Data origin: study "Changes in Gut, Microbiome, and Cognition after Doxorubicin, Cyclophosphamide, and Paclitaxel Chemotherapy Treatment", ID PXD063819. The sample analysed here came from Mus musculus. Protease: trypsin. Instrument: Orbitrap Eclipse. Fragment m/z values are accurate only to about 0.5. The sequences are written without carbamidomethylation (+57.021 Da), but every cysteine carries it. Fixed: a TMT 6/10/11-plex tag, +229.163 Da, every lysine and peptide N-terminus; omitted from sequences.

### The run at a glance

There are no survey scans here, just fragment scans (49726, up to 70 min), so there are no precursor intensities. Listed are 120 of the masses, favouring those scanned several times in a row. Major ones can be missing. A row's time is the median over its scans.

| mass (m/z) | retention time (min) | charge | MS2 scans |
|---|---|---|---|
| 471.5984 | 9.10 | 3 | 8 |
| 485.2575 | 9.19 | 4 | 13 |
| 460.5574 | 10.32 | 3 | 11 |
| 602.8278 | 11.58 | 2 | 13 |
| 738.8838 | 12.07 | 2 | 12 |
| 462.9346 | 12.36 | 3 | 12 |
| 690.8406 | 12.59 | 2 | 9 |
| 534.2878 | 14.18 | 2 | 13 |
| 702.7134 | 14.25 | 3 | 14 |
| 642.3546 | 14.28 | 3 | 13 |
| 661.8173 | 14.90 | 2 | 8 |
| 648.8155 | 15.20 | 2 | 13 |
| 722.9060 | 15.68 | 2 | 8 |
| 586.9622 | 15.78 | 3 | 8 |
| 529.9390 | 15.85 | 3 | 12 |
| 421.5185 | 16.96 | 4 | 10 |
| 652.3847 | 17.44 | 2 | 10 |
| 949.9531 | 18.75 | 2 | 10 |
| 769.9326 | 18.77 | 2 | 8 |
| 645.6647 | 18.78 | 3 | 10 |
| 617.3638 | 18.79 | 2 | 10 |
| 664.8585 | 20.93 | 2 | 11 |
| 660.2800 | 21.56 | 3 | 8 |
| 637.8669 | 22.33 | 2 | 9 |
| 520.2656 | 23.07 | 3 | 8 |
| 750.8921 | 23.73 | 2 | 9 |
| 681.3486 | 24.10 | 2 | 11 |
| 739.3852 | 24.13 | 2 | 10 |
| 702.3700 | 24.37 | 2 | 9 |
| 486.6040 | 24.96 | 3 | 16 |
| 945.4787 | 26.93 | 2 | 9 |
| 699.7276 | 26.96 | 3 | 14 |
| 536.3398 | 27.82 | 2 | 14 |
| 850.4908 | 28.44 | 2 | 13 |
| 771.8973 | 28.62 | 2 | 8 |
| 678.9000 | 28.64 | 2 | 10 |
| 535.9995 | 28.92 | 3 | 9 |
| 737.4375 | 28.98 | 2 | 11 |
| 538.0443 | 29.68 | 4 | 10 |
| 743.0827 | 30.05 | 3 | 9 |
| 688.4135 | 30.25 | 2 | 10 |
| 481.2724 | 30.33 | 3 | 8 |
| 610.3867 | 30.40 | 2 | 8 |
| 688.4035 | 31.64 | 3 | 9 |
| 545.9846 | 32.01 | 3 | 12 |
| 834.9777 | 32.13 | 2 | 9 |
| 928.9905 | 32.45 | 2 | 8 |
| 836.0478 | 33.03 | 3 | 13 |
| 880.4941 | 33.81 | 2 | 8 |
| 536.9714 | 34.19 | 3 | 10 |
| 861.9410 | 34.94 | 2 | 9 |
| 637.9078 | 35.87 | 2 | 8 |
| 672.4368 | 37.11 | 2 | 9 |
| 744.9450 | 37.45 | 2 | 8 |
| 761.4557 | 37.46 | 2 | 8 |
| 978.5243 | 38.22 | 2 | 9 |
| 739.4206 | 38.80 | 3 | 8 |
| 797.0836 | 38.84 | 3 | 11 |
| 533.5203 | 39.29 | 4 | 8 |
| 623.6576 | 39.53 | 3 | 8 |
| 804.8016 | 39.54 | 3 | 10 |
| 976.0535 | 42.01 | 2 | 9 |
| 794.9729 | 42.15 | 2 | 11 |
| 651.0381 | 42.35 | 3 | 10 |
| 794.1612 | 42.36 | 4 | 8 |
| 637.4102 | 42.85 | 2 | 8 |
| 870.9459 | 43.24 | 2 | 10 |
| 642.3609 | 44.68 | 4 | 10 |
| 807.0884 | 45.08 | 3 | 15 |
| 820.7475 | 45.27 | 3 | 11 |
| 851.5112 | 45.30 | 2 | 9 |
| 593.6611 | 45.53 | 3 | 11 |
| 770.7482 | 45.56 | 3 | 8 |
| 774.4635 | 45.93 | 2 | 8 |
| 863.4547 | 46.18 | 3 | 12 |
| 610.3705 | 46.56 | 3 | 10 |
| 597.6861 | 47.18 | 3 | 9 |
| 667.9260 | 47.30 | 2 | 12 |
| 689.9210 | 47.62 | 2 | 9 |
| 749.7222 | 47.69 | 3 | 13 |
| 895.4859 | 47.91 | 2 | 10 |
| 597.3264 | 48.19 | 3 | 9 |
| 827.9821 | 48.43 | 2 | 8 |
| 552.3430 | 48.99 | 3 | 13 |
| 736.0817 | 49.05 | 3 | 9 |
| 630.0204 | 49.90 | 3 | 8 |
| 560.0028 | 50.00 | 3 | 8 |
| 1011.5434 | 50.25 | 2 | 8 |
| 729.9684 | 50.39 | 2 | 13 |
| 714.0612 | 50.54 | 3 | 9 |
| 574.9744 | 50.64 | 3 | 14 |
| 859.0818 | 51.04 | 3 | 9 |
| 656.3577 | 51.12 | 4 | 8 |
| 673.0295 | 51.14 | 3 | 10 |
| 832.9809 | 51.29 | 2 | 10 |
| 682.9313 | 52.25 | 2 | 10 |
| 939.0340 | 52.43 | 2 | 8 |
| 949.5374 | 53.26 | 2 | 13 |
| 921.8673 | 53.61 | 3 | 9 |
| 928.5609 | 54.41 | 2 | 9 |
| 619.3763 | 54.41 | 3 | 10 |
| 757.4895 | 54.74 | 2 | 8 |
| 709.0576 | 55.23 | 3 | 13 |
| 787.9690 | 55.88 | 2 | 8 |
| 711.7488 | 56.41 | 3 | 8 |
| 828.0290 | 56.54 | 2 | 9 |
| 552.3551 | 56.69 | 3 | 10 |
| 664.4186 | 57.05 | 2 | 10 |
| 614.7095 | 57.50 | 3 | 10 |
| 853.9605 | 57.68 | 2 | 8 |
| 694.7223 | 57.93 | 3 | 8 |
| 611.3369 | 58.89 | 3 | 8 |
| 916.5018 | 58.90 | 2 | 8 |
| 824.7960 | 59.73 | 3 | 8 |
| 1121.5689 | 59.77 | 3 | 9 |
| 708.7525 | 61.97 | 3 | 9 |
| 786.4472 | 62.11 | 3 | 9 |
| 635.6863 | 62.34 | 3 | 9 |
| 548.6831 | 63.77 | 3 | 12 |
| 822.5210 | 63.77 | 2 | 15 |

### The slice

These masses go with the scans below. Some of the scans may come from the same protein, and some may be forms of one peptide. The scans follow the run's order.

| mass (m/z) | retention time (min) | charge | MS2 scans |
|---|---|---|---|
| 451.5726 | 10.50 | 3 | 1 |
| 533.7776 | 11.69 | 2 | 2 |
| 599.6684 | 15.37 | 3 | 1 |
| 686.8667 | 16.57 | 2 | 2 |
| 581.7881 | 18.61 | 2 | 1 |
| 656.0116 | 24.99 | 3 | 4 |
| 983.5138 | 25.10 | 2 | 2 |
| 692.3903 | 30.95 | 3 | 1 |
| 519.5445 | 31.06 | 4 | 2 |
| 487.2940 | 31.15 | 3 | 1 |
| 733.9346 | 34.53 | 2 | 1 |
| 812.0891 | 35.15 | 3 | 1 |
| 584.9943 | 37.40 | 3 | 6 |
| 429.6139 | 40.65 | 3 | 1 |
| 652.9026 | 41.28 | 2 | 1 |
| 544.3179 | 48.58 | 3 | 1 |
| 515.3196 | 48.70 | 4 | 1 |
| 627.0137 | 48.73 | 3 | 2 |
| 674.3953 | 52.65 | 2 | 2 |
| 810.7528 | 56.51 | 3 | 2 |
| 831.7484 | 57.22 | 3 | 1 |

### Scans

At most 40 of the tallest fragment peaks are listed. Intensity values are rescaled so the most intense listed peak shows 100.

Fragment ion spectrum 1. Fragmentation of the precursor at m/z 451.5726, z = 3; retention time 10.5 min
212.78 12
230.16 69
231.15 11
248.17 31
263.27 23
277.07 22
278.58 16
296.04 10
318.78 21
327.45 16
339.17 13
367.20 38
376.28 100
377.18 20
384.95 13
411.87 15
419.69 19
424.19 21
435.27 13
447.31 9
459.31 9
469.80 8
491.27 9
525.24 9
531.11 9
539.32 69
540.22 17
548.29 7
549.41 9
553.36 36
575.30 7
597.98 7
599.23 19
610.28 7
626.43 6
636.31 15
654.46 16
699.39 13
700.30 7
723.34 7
Assignment: HGETCYK [0.99]
Assigned peaks: 212.78 = b2^2+, 277.07 = b3^2+, 318.78 = b4-H2O^2+, 339.17 = a1, 367.20 = b1, 376.28 = y1, 377.18 = y1 iso1, 424.19 = b2, 525.24 = a3, 539.32 = y2, 540.22 = y2 iso1, 553.36 = b3, 636.31 = b4-H2O, 654.46 = b4, 699.39 = y3, 700.30 = y3 iso1

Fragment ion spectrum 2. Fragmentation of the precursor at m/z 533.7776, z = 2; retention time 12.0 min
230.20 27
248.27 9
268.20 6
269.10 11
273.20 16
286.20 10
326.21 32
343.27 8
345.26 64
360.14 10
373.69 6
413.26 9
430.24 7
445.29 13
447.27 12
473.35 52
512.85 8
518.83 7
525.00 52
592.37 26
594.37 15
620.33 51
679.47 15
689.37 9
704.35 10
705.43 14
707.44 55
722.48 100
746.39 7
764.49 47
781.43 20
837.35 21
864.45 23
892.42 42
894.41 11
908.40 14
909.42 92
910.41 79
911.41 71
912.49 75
Assignment: DQFSGQR [0.99]
Assigned peaks: 286.20 = y2-NH3, 343.27 = y3-NH3, 345.26 = b1, 360.14 = y3, 430.24 = y4-NH3, 445.29 = a2, 447.27 = y4, 473.35 = b2, 525.00 = parent-H2O^2+, 592.37 = a3, 594.37 = y5, 620.33 = b3, 679.47 = a4, 689.37 = b4-H2O, 704.35 = y6-H2O, 705.43 = y6-NH3, 707.44 = b4, 722.48 = y6, 746.39 = b5-H2O, 764.49 = b5, 892.42 = b6

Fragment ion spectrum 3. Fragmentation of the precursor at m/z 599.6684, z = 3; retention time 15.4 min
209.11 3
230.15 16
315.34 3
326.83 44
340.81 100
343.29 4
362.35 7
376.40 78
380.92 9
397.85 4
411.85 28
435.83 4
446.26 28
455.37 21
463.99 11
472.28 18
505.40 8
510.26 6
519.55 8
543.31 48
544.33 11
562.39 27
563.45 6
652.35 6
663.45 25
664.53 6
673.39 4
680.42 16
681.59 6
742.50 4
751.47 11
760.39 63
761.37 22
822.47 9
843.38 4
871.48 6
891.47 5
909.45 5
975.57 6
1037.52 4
Assignment: IEAHAASQPTGEK [0.99]
Assigned peaks: 315.34 = a1, 340.81 = b4^2+, 343.29 = b1, 376.40 = y1, 380.92 = y5^2+, 411.85 = b6^2+, 435.83 = y6-H2O^2+, 446.26 = b7-H2O^2+, 455.37 = b7^2+, 472.28 = b2, 505.40 = y2, 510.26 = b8-H2O^2+, 519.55 = b8^2+, 543.31 = b3, 562.39 = y3, 563.45 = y3 iso1, 663.45 = y4, 664.53 = y4 iso1, 680.42 = b4, 681.59 = b4 iso1, 742.50 = y5-H2O, 751.47 = b5, 760.39 = y5, 761.37 = y5 iso1, 822.47 = b6, 871.48 = y6-NH3, 891.47 = b7-H2O, 909.45 = b7, 975.57 = y7, 1037.52 = b8

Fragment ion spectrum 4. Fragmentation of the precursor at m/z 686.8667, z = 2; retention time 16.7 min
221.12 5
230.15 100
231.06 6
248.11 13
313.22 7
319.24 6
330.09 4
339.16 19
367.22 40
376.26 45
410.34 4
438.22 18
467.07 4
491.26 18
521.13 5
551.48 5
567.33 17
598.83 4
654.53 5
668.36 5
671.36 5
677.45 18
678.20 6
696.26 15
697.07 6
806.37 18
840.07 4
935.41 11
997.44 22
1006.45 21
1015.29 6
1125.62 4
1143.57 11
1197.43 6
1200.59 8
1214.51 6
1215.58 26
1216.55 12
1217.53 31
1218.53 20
Assignment: HAEEWDK [0.99]
Assigned peaks: 339.16 = a1, 367.22 = b1, 376.26 = y1, 410.34 = a2, 438.22 = b2, 491.26 = y2, 567.33 = b3, 668.36 = a4, 677.45 = y3, 696.26 = b4, 697.07 = b4 iso1, 806.37 = y4, 935.41 = y5, 997.44 = b6, 1006.45 = y6

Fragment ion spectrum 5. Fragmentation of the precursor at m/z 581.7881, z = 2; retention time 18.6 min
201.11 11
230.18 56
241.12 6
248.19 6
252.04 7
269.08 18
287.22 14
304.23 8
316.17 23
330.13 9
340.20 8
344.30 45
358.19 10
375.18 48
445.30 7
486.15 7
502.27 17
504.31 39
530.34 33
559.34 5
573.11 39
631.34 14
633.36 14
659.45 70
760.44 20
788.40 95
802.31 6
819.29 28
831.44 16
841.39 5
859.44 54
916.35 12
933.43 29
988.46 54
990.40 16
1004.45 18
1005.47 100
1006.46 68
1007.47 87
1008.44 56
Assignment: NWEEAER [0.99]
Assigned peaks: 287.22 = y2-NH3, 304.23 = y2, 316.17 = a1, 344.30 = b1, 358.19 = y3-NH3, 375.18 = y3, 486.15 = y4-H2O, 502.27 = a2, 504.31 = y4, 530.34 = b2, 573.11 = parent-H2O^2+, 631.34 = a3, 633.36 = y5, 659.45 = b3, 760.44 = a4, 788.40 = b4, 802.31 = y6-NH3, 819.29 = y6, 831.44 = a5, 841.39 = b5-H2O, 859.44 = b5, 988.46 = b6

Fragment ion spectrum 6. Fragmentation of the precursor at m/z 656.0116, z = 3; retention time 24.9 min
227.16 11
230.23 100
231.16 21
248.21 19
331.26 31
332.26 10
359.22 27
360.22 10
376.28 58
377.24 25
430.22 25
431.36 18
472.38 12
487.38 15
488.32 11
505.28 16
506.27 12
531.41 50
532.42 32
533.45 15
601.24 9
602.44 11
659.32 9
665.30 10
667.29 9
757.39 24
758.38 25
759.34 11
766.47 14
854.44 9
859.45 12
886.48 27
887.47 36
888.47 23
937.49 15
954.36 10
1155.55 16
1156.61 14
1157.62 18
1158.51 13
Assignment: TVTPEEVQSTCEK [0.99]
Assigned peaks: 331.26 = b1, 359.22 = y1-NH3, 376.28 = y1, 430.22 = b2, 487.38 = y2-H2O, 505.28 = y2, 531.41 = b3, 601.24 = b9^2+, 665.30 = y3, 757.39 = b5, 766.47 = y4, 886.48 = b6

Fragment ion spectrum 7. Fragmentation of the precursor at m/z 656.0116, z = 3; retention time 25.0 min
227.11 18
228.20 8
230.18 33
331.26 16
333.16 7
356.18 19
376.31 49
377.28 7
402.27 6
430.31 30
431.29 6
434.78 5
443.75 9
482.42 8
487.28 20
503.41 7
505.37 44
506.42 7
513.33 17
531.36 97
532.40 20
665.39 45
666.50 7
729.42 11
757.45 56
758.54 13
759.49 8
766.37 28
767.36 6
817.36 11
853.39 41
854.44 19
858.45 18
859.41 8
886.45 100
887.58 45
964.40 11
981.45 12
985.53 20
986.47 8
The same precursor as scan 6 and at about the same time. The peaks in common include that scan's b2, b3, b5, b6, y1, y2, y3 and y4.
Assignment: TVTPEEVQSTCEK [0.99]
Assigned peaks: 331.26 = b1, 333.16 = y3^2+, 376.31 = y1, 377.28 = y1 iso1, 402.27 = a2, 430.31 = b2, 431.29 = b2 iso1, 434.78 = b6-H2O^2+, 443.75 = b6^2+, 482.42 = y6-H2O^2+, 487.28 = y2-H2O, 503.41 = a3, 505.37 = y2, 506.42 = y2 iso1, 513.33 = b3-H2O, 531.36 = b3, 532.40 = b3 iso1, 665.39 = y3, 666.50 = y3 iso1, 729.42 = a5, 757.45 = b5, 758.54 = b5 iso1, 766.37 = y4, 767.36 = y4 iso1, 853.39 = y5, 854.44 = y5 iso1, 858.45 = a6, 886.45 = b6, 887.58 = b6 iso1, 981.45 = y6, 985.53 = b7, 986.47 = b7 iso1

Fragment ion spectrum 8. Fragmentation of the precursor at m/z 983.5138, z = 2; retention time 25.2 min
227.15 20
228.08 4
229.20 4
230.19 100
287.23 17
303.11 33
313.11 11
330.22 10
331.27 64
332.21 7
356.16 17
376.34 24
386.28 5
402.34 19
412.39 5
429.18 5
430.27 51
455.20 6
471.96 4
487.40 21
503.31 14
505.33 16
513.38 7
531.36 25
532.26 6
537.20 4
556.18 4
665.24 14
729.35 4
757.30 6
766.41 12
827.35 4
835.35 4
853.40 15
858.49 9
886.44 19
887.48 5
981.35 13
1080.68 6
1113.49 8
The same neutral mass as scan 6, at another charge and at about the same time. Recurring here: scan 6's b2, b3, b5, b6, y1, y2, y3 and y4.
Assignment: TVTPEEVQSTCEK [0.99]
Assigned peaks: 303.11 = a1, 331.27 = b1, 376.34 = y1, 402.34 = a2, 412.39 = b2-H2O, 430.27 = b2, 487.40 = y2-H2O, 503.31 = a3, 505.33 = y2, 513.38 = b3-H2O, 531.36 = b3, 532.26 = b3 iso1, 665.24 = y3, 729.35 = a5, 757.30 = b5, 766.41 = y4, 835.35 = y5-H2O, 853.40 = y5, 858.49 = a6, 886.44 = b6, 887.48 = b6 iso1, 981.35 = y6, 1080.68 = y7, 1113.49 = b8

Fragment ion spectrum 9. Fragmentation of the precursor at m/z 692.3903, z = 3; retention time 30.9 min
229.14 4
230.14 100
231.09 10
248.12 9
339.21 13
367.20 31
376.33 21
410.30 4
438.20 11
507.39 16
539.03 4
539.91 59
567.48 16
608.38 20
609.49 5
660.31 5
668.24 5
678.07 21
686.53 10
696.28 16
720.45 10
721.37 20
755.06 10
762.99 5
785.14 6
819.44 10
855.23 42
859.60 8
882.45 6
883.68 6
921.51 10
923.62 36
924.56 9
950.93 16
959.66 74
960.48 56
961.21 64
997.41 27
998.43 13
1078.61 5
Relative to scan 4, the neutral mass is about 702.43 Da heavier. The peaks in common include scan 4's b1, b2, b4, b6 and y1.
Assignment: HAEEWDKITMK [0.99]
Assigned peaks: 339.21 = a1, 367.20 = b1, 376.33 = y1, 410.30 = a2, 438.20 = b2, 507.39 = y2, 539.91 = y5^2+, 567.48 = b10^3+ or b3, 608.38 = y3, 609.49 = y3 iso1, 668.24 = a4, 678.07 = b7^2+, 686.53 = parent-H2O^3+, 696.28 = b4, 721.37 = y4, 755.06 = y8^2+, 785.14 = b9^2+, 819.44 = y9^2+, 855.23 = y10^2+, 882.45 = b5, 997.41 = b6, 998.43 = b6 iso1, 1078.61 = y5

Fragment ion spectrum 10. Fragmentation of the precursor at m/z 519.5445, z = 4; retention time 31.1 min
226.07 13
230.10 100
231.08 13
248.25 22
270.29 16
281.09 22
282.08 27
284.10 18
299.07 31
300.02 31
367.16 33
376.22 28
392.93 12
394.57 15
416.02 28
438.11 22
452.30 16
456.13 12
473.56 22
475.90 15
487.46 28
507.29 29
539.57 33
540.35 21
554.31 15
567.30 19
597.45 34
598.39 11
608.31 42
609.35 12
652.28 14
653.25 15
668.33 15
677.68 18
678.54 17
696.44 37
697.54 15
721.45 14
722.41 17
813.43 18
The same neutral mass as scan 9, in a different charge state and at about the same time. Recurring here: scan 9's b1, b4, y1, y2, y3, y4 and y5^2+.
Assignment: HAEEWDKITMK [0.99]
Assigned peaks: 284.10 = b3^2+, 367.16 = b1, 376.22 = y1, 507.29 = y2, 539.57 = y5^2+, 567.30 = b3, 597.45 = y6^2+, 608.31 = y3, 609.35 = y3 iso1, 668.33 = a4, 696.44 = b4, 697.54 = b4 iso1, 721.45 = y4

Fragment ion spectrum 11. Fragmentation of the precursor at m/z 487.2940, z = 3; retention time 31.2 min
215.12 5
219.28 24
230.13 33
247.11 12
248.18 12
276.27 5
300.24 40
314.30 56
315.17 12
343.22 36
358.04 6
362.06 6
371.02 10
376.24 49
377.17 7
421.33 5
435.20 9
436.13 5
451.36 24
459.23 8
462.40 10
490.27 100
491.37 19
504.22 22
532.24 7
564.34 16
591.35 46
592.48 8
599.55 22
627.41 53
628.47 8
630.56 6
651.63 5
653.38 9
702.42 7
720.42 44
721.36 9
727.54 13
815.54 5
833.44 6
Assignment: LFHLESQK [0.99]
Assigned peaks: 314.30 = b3^2+, 343.22 = b1, 371.02 = b4^2+, 376.24 = y1, 377.17 = y1 iso1, 435.20 = b5^2+, 490.27 = b2, 491.37 = b2 iso1, 504.22 = y2, 591.35 = y3, 592.48 = y3 iso1, 627.41 = b3, 628.47 = b3 iso1, 702.42 = y4-H2O, 720.42 = y4, 721.36 = y4 iso1, 815.54 = y5-H2O, 833.44 = y5

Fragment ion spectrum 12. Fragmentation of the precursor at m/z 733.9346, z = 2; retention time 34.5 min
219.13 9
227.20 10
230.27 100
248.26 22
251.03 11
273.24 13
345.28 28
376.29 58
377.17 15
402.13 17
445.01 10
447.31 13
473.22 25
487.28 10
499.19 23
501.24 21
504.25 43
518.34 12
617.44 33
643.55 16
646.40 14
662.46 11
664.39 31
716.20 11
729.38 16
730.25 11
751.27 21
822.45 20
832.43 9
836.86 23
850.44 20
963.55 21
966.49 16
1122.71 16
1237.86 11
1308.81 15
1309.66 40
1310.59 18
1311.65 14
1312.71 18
Assignment: DGVYSVIQK [0.99]
Assigned peaks: 345.28 = b1, 376.29 = y1, 377.17 = y1 iso1, 402.13 = b2, 473.22 = a3, 487.28 = y2-NH3, 501.24 = b3, 504.25 = y2, 617.44 = y3, 646.40 = b4-H2O, 664.39 = b4, 751.27 = b5, 822.45 = a6, 832.43 = b6-H2O, 850.44 = b6, 963.55 = b7, 966.49 = y6, 1122.71 = y8

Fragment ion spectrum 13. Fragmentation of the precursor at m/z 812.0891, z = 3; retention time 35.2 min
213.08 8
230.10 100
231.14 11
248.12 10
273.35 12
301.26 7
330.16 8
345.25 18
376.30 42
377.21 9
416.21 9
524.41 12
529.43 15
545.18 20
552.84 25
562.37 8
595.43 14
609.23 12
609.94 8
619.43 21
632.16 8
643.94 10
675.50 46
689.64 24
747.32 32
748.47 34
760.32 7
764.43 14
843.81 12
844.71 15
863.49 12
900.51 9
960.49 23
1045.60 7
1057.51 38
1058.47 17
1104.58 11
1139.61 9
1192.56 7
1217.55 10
Assignment: DAESDKLCPPDEGWK [0.99]
Assigned peaks: 345.25 = b1, 376.30 = y1, 377.21 = y1 iso1, 416.21 = b2, 529.43 = y7^2+, 545.18 = b3, 552.84 = b6^2+, 562.37 = y2, 609.23 = y8^2+ or b7^2+, 619.43 = y3, 632.16 = b4, 689.64 = b8^2+, 747.32 = b5, 748.47 = y4, 843.81 = b11^2+, 844.71 = y10^2+, 863.49 = y5, 960.49 = y6, 1045.60 = y14^2+, 1057.51 = y7, 1058.47 = y7 iso1, 1104.58 = b6, 1217.55 = y8

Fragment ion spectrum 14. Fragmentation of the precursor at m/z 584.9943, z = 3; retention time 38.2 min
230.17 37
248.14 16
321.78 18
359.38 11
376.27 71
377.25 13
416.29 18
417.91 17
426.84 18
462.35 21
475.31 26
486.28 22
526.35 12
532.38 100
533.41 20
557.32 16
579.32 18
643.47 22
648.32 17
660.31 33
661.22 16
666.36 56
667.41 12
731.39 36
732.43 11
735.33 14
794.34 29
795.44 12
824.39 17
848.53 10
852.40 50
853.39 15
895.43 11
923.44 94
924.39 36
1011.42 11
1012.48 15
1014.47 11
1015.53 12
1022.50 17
Assignment: GEYSWAVAQGVK [0.99]
Assigned peaks: 376.27 = y1, 377.25 = y1 iso1, 462.35 = b6^2+, 475.31 = y2, 532.38 = y3, 533.41 = y3 iso1, 579.32 = b3, 643.47 = y4-NH3, 648.32 = b4-H2O, 660.31 = y4, 661.22 = y4 iso1, 666.36 = b4, 667.41 = b4 iso1, 731.39 = y5, 732.43 = y5 iso1, 824.39 = a5, 852.40 = b5, 853.39 = b5 iso1, 923.44 = b6, 924.39 = b6 iso1, 1022.50 = b7

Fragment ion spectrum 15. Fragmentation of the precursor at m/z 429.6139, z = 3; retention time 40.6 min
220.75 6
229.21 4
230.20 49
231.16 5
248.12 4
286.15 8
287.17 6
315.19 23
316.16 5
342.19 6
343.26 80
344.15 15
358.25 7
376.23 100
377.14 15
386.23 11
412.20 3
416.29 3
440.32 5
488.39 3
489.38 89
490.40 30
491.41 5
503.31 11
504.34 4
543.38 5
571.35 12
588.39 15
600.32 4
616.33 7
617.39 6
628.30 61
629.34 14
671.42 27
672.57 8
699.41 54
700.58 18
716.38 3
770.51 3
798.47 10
Assignment: LPMGAVIK [0.99]
Assigned peaks: 343.26 = b1, 358.25 = y1-H2O, 376.23 = y1, 377.14 = y1 iso1, 440.32 = b2, 489.38 = y2, 490.40 = y2 iso1, 543.38 = a3, 571.35 = b3, 588.39 = y3, 628.30 = b4, 629.34 = b4 iso1, 671.42 = a5, 699.41 = b5, 700.58 = b5 iso1, 716.38 = y5, 798.47 = b6

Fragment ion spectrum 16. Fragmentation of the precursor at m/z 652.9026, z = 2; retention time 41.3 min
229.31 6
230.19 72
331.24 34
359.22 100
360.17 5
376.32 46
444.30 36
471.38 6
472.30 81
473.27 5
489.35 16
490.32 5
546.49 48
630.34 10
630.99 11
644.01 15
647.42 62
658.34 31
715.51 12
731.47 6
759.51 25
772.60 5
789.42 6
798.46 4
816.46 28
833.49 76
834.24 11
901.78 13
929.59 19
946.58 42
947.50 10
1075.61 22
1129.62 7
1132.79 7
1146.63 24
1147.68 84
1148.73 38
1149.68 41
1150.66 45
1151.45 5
Assignment: EIWTGLK [0.99]
Assigned peaks: 331.24 = a1, 359.22 = b1, 360.17 = b1 iso1, 376.32 = y1, 444.30 = a2, 471.38 = y2-H2O, 472.30 = b2, 473.27 = b2 iso1, 489.35 = y2, 490.32 = y2 iso1, 546.49 = y3, 630.34 = a3, 644.01 = parent-H2O^2+, 647.42 = y4, 658.34 = b3, 731.47 = a4, 759.51 = b4, 798.46 = b5-H2O, 816.46 = b5, 833.49 = y5, 929.59 = b6 or y6-NH3, 946.58 = y6, 947.50 = y6 iso1

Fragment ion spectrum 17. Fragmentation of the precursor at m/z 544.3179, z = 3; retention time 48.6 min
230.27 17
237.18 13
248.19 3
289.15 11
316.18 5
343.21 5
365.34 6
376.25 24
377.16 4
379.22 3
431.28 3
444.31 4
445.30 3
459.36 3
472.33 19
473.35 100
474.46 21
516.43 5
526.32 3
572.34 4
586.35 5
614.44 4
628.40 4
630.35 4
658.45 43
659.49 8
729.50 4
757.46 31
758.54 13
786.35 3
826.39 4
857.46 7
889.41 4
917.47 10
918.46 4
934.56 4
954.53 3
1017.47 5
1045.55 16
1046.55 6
Assignment: LEWVCQIPK [0.99]
Assigned peaks: 343.21 = b1, 376.25 = y1, 377.16 = y1 iso1, 379.22 = b4^2+, 444.31 = a2, 459.36 = b5^2+, 472.33 = b2, 473.35 = y2, 474.46 = y2 iso1, 586.35 = y3, 628.40 = b8^2+, 630.35 = a3, 658.45 = b3, 659.49 = b3 iso1, 757.46 = b4, 758.54 = b4 iso1, 857.46 = y5-NH3, 917.47 = b5, 918.46 = b5 iso1, 1045.55 = b6, 1046.55 = b6 iso1

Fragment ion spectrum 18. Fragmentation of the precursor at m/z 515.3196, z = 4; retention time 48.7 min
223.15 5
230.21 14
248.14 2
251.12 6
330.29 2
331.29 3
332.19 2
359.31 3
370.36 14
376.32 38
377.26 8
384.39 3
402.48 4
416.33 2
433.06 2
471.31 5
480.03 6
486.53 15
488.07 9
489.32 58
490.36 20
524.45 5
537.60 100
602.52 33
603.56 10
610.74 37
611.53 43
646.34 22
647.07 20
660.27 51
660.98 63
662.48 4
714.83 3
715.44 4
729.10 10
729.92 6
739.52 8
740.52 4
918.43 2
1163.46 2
Assignment: EEIKDFVHLLK [0.99]
Assigned peaks: 331.29 = a1, 370.36 = y4^2+, 376.32 = y1, 377.26 = y1 iso1, 480.03 = b4^2+, 486.53 = b8^3+, 488.07 = b2, 489.32 = y2, 490.36 = y2 iso1, 537.60 = b5^2+, 602.52 = y3, 603.56 = y3 iso1, 610.74 = b6^2+, 660.27 = b7^2+, 729.10 = b8^2+, 739.52 = y4, 740.52 = y4 iso1

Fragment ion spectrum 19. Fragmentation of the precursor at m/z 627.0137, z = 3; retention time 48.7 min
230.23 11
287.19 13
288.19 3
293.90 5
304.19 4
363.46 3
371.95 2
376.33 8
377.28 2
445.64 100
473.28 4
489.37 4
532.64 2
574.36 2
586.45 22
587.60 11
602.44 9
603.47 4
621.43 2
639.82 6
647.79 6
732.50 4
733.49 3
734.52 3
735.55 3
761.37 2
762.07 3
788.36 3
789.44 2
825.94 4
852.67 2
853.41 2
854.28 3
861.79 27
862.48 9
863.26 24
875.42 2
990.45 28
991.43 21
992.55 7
Assignment: GWEWSDFRPLK [0.99]
Assigned peaks: 287.19 = b1, 293.90 = y3^2+, 371.95 = y4^2+, 376.33 = y1, 377.28 = y1 iso1, 445.64 = y5^2+, 473.28 = b2, 489.37 = y2, 574.36 = a3, 586.45 = y3, 587.60 = y3 iso1, 602.44 = b3, 603.47 = b3 iso1, 788.36 = b4, 789.44 = b4 iso1, 875.42 = b5, 990.45 = b6, 991.43 = b6 iso1

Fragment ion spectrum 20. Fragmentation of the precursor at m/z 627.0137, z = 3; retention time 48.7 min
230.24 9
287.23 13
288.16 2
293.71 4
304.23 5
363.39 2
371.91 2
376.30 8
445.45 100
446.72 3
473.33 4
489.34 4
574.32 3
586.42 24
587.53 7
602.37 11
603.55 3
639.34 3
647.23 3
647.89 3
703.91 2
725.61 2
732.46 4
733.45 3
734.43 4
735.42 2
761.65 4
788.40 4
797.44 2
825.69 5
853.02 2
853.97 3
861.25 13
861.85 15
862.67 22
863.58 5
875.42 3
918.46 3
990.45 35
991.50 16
The same precursor as scan 19 and at about the same time. The peaks in common include that scan's b4, b5, b6, y1, y2, y3, y3^2+ and y5^2+.
Assignment: GWEWSDFRPLK [0.99]
Assigned peaks: 287.23 = b1, 293.71 = y3^2+, 376.30 = y1, 445.45 = y5^2+, 473.33 = b2, 489.34 = y2, 574.32 = a3, 586.42 = y3, 587.53 = y3 iso1, 602.37 = b3, 603.55 = b3 iso1, 639.34 = y8^2+, 647.23 = b8^2+, 703.91 = y9^2+, 788.40 = b4, 875.42 = b5, 990.45 = b6, 991.50 = b6 iso1

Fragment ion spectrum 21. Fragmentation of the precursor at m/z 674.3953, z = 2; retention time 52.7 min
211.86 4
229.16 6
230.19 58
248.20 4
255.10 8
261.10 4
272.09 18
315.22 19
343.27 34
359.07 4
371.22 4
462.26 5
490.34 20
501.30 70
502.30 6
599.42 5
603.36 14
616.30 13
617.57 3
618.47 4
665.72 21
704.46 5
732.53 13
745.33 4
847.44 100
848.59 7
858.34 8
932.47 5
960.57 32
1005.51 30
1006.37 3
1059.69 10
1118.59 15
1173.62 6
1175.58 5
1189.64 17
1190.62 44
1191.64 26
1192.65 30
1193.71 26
Assignment: LFLEDIVNR [0.99]
Assigned peaks: 272.09 = y2-NH3, 315.22 = a1, 343.27 = b1, 371.22 = y3-NH3, 462.26 = a2, 490.34 = b2, 501.30 = y4, 502.30 = y4 iso1, 599.42 = y5-NH3, 603.36 = b3, 616.30 = y5, 704.46 = a4, 732.53 = b4, 745.33 = y6, 847.44 = b5, 848.59 = b5 iso1, 858.34 = y7, 932.47 = a6, 960.57 = b6, 1005.51 = y8, 1006.37 = y8 iso1, 1059.69 = b7, 1173.62 = b8

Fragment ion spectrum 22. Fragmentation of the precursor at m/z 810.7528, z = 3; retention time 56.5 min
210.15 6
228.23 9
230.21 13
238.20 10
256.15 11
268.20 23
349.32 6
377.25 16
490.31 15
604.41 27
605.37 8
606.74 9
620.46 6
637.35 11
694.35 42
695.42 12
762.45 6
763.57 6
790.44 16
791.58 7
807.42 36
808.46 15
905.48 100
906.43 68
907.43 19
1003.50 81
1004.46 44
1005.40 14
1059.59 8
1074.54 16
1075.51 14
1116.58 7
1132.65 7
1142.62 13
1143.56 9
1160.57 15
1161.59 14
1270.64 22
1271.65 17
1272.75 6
Assignment: FLNWDPGTPVAPVIGGSSCAR [0.99]
Assigned peaks: 228.23 = y2-H2O, 349.32 = a1, 377.25 = b1, 490.31 = b2, 604.41 = b3, 605.37 = b3 iso1, 637.35 = y6, 694.35 = y7, 695.42 = y7 iso1, 762.45 = a4, 790.44 = b4, 791.58 = b4 iso1, 807.42 = y8, 808.46 = y8 iso1, 905.48 = b5, 906.43 = y9, 907.43 = y9 iso1, 1003.50 = y10, 1004.46 = y10 iso1, 1059.59 = b7, 1074.54 = y11, 1132.65 = a8, 1142.62 = b8-H2O, 1160.57 = b8, 1270.64 = y13, 1271.65 = y13 iso1

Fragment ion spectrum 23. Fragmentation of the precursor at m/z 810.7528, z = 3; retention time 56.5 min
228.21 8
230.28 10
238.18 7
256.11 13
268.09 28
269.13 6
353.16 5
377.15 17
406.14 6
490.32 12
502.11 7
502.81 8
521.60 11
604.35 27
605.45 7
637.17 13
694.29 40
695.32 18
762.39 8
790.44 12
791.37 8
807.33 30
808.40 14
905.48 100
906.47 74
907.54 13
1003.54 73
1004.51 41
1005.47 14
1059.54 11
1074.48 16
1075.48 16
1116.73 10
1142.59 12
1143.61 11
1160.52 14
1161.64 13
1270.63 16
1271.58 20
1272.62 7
The same precursor as scan 22 and at about the same time. The peaks in common include scan 22's b8, y6, y7, y8, y9, y10, y11 and y13.
Assignment: FLNWDPGTPVAPVIGGSSCAR [0.99]
Assigned peaks: 228.21 = y2-H2O, 377.15 = b1, 406.14 = y3, 490.32 = b2, 502.11 = y10^2+, 604.35 = b3, 605.45 = b3 iso1, 637.17 = y6, 694.29 = y7, 695.32 = y7 iso1, 762.39 = a4, 790.44 = b4, 791.37 = b4 iso1, 807.33 = y8, 808.40 = y8 iso1, 905.48 = b5, 906.47 = y9, 907.54 = y9 iso1, 1003.54 = y10, 1004.51 = y10 iso1, 1059.54 = b7, 1074.48 = y11, 1142.59 = b8-H2O, 1143.61 = b8-H2O iso1, 1160.52 = b8, 1161.64 = b8 iso1, 1270.63 = y13

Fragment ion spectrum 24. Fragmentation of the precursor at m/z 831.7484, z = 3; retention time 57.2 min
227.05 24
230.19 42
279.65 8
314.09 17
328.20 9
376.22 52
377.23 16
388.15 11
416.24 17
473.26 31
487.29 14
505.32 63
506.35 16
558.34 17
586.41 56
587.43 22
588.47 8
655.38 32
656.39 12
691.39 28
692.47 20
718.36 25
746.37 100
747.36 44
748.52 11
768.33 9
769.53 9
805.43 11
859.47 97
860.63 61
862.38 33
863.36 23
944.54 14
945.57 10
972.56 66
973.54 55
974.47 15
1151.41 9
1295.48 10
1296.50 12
Assignment: WGICLLPESGCEGNWEK [0.99]
Assigned peaks: 376.22 = y1, 377.23 = y1 iso1, 388.15 = a1, 416.24 = b1, 473.26 = b2, 487.29 = y2-H2O, 505.32 = y2, 506.35 = y2 iso1, 558.34 = a3, 586.41 = b3, 587.43 = b3 iso1, 691.39 = y3, 718.36 = a4, 746.37 = b4, 747.36 = b4 iso1, 805.43 = y4, 859.47 = b5, 860.63 = b5 iso1, 862.38 = y5, 863.36 = y5 iso1, 944.54 = a6, 972.56 = b6, 1151.41 = y7, 1295.48 = y9

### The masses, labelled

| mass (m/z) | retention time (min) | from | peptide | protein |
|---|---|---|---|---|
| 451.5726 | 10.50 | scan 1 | HGETCYK | Ly75 |
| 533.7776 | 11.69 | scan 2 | DQFSGQR | Ly75 |
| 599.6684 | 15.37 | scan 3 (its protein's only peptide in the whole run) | IEAHAASQPTGEK | Slc39a4 (rests on one peptide) |
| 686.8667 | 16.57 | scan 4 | HAEEWDK | Maoa |
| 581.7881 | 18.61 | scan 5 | NWEEAER | Ly75 |
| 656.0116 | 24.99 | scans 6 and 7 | TVTPEEVQSTCEK | Ly75 |
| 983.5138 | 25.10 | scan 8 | TVTPEEVQSTCEK | Ly75 |
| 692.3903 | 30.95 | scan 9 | HAEEWDKITMK | Maoa |
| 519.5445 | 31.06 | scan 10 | HAEEWDKITMK | Maoa |
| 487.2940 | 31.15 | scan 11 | LFHLESQK | Ly75 |
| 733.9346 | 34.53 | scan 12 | DGVYSVIQK | Ly75 |
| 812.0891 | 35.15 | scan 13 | DAESDKLCPPDEGWK | Ly75 |
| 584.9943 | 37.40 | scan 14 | GEYSWAVAQGVK | Ly75 |
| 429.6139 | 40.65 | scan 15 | LPMGAVIK | Maoa |
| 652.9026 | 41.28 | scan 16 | EIWTGLK | Ly75 (or a close relative) |
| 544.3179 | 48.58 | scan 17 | LEWVCQIPK | Ly75 |
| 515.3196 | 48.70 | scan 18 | EEIKDFVHLLK | Ly75 |
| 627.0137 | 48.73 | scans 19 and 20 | GWEWSDFRPLK | Ly75 |
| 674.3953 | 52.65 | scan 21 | LFLEDIVNR | Ly75 |
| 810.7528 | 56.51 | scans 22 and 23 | FLNWDPGTPVAPVIGGSSCAR | Ly75 |
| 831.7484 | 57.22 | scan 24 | WGICLLPESGCEGNWEK | Ly75 |

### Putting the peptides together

- Scans 1, 2, 5, 6, 7, 8, 11, 12, 13, 14, 16, 17, 18, 19, 20, 21, 22, 23 and 24: 15 peptides of Lymphocyte antigen 75 (Ly75, Q60767). These scans cover residues 75-82, 206-222, 288-319, 420-426, 494-508, 510-516, 567-578, 670-676, 692-709, 786-794, 1268-1280, 1404-1412 and 1440-1448 of its 1723 residues. 1 of the peptides could also come from a close relative.
- Scans 4, 9, 10 and 15: 3 peptides of Amine oxidase [flavin-containing] A (Maoa, Q64133). These scans cover residues 148-158 and 298-305 of its 526 residues.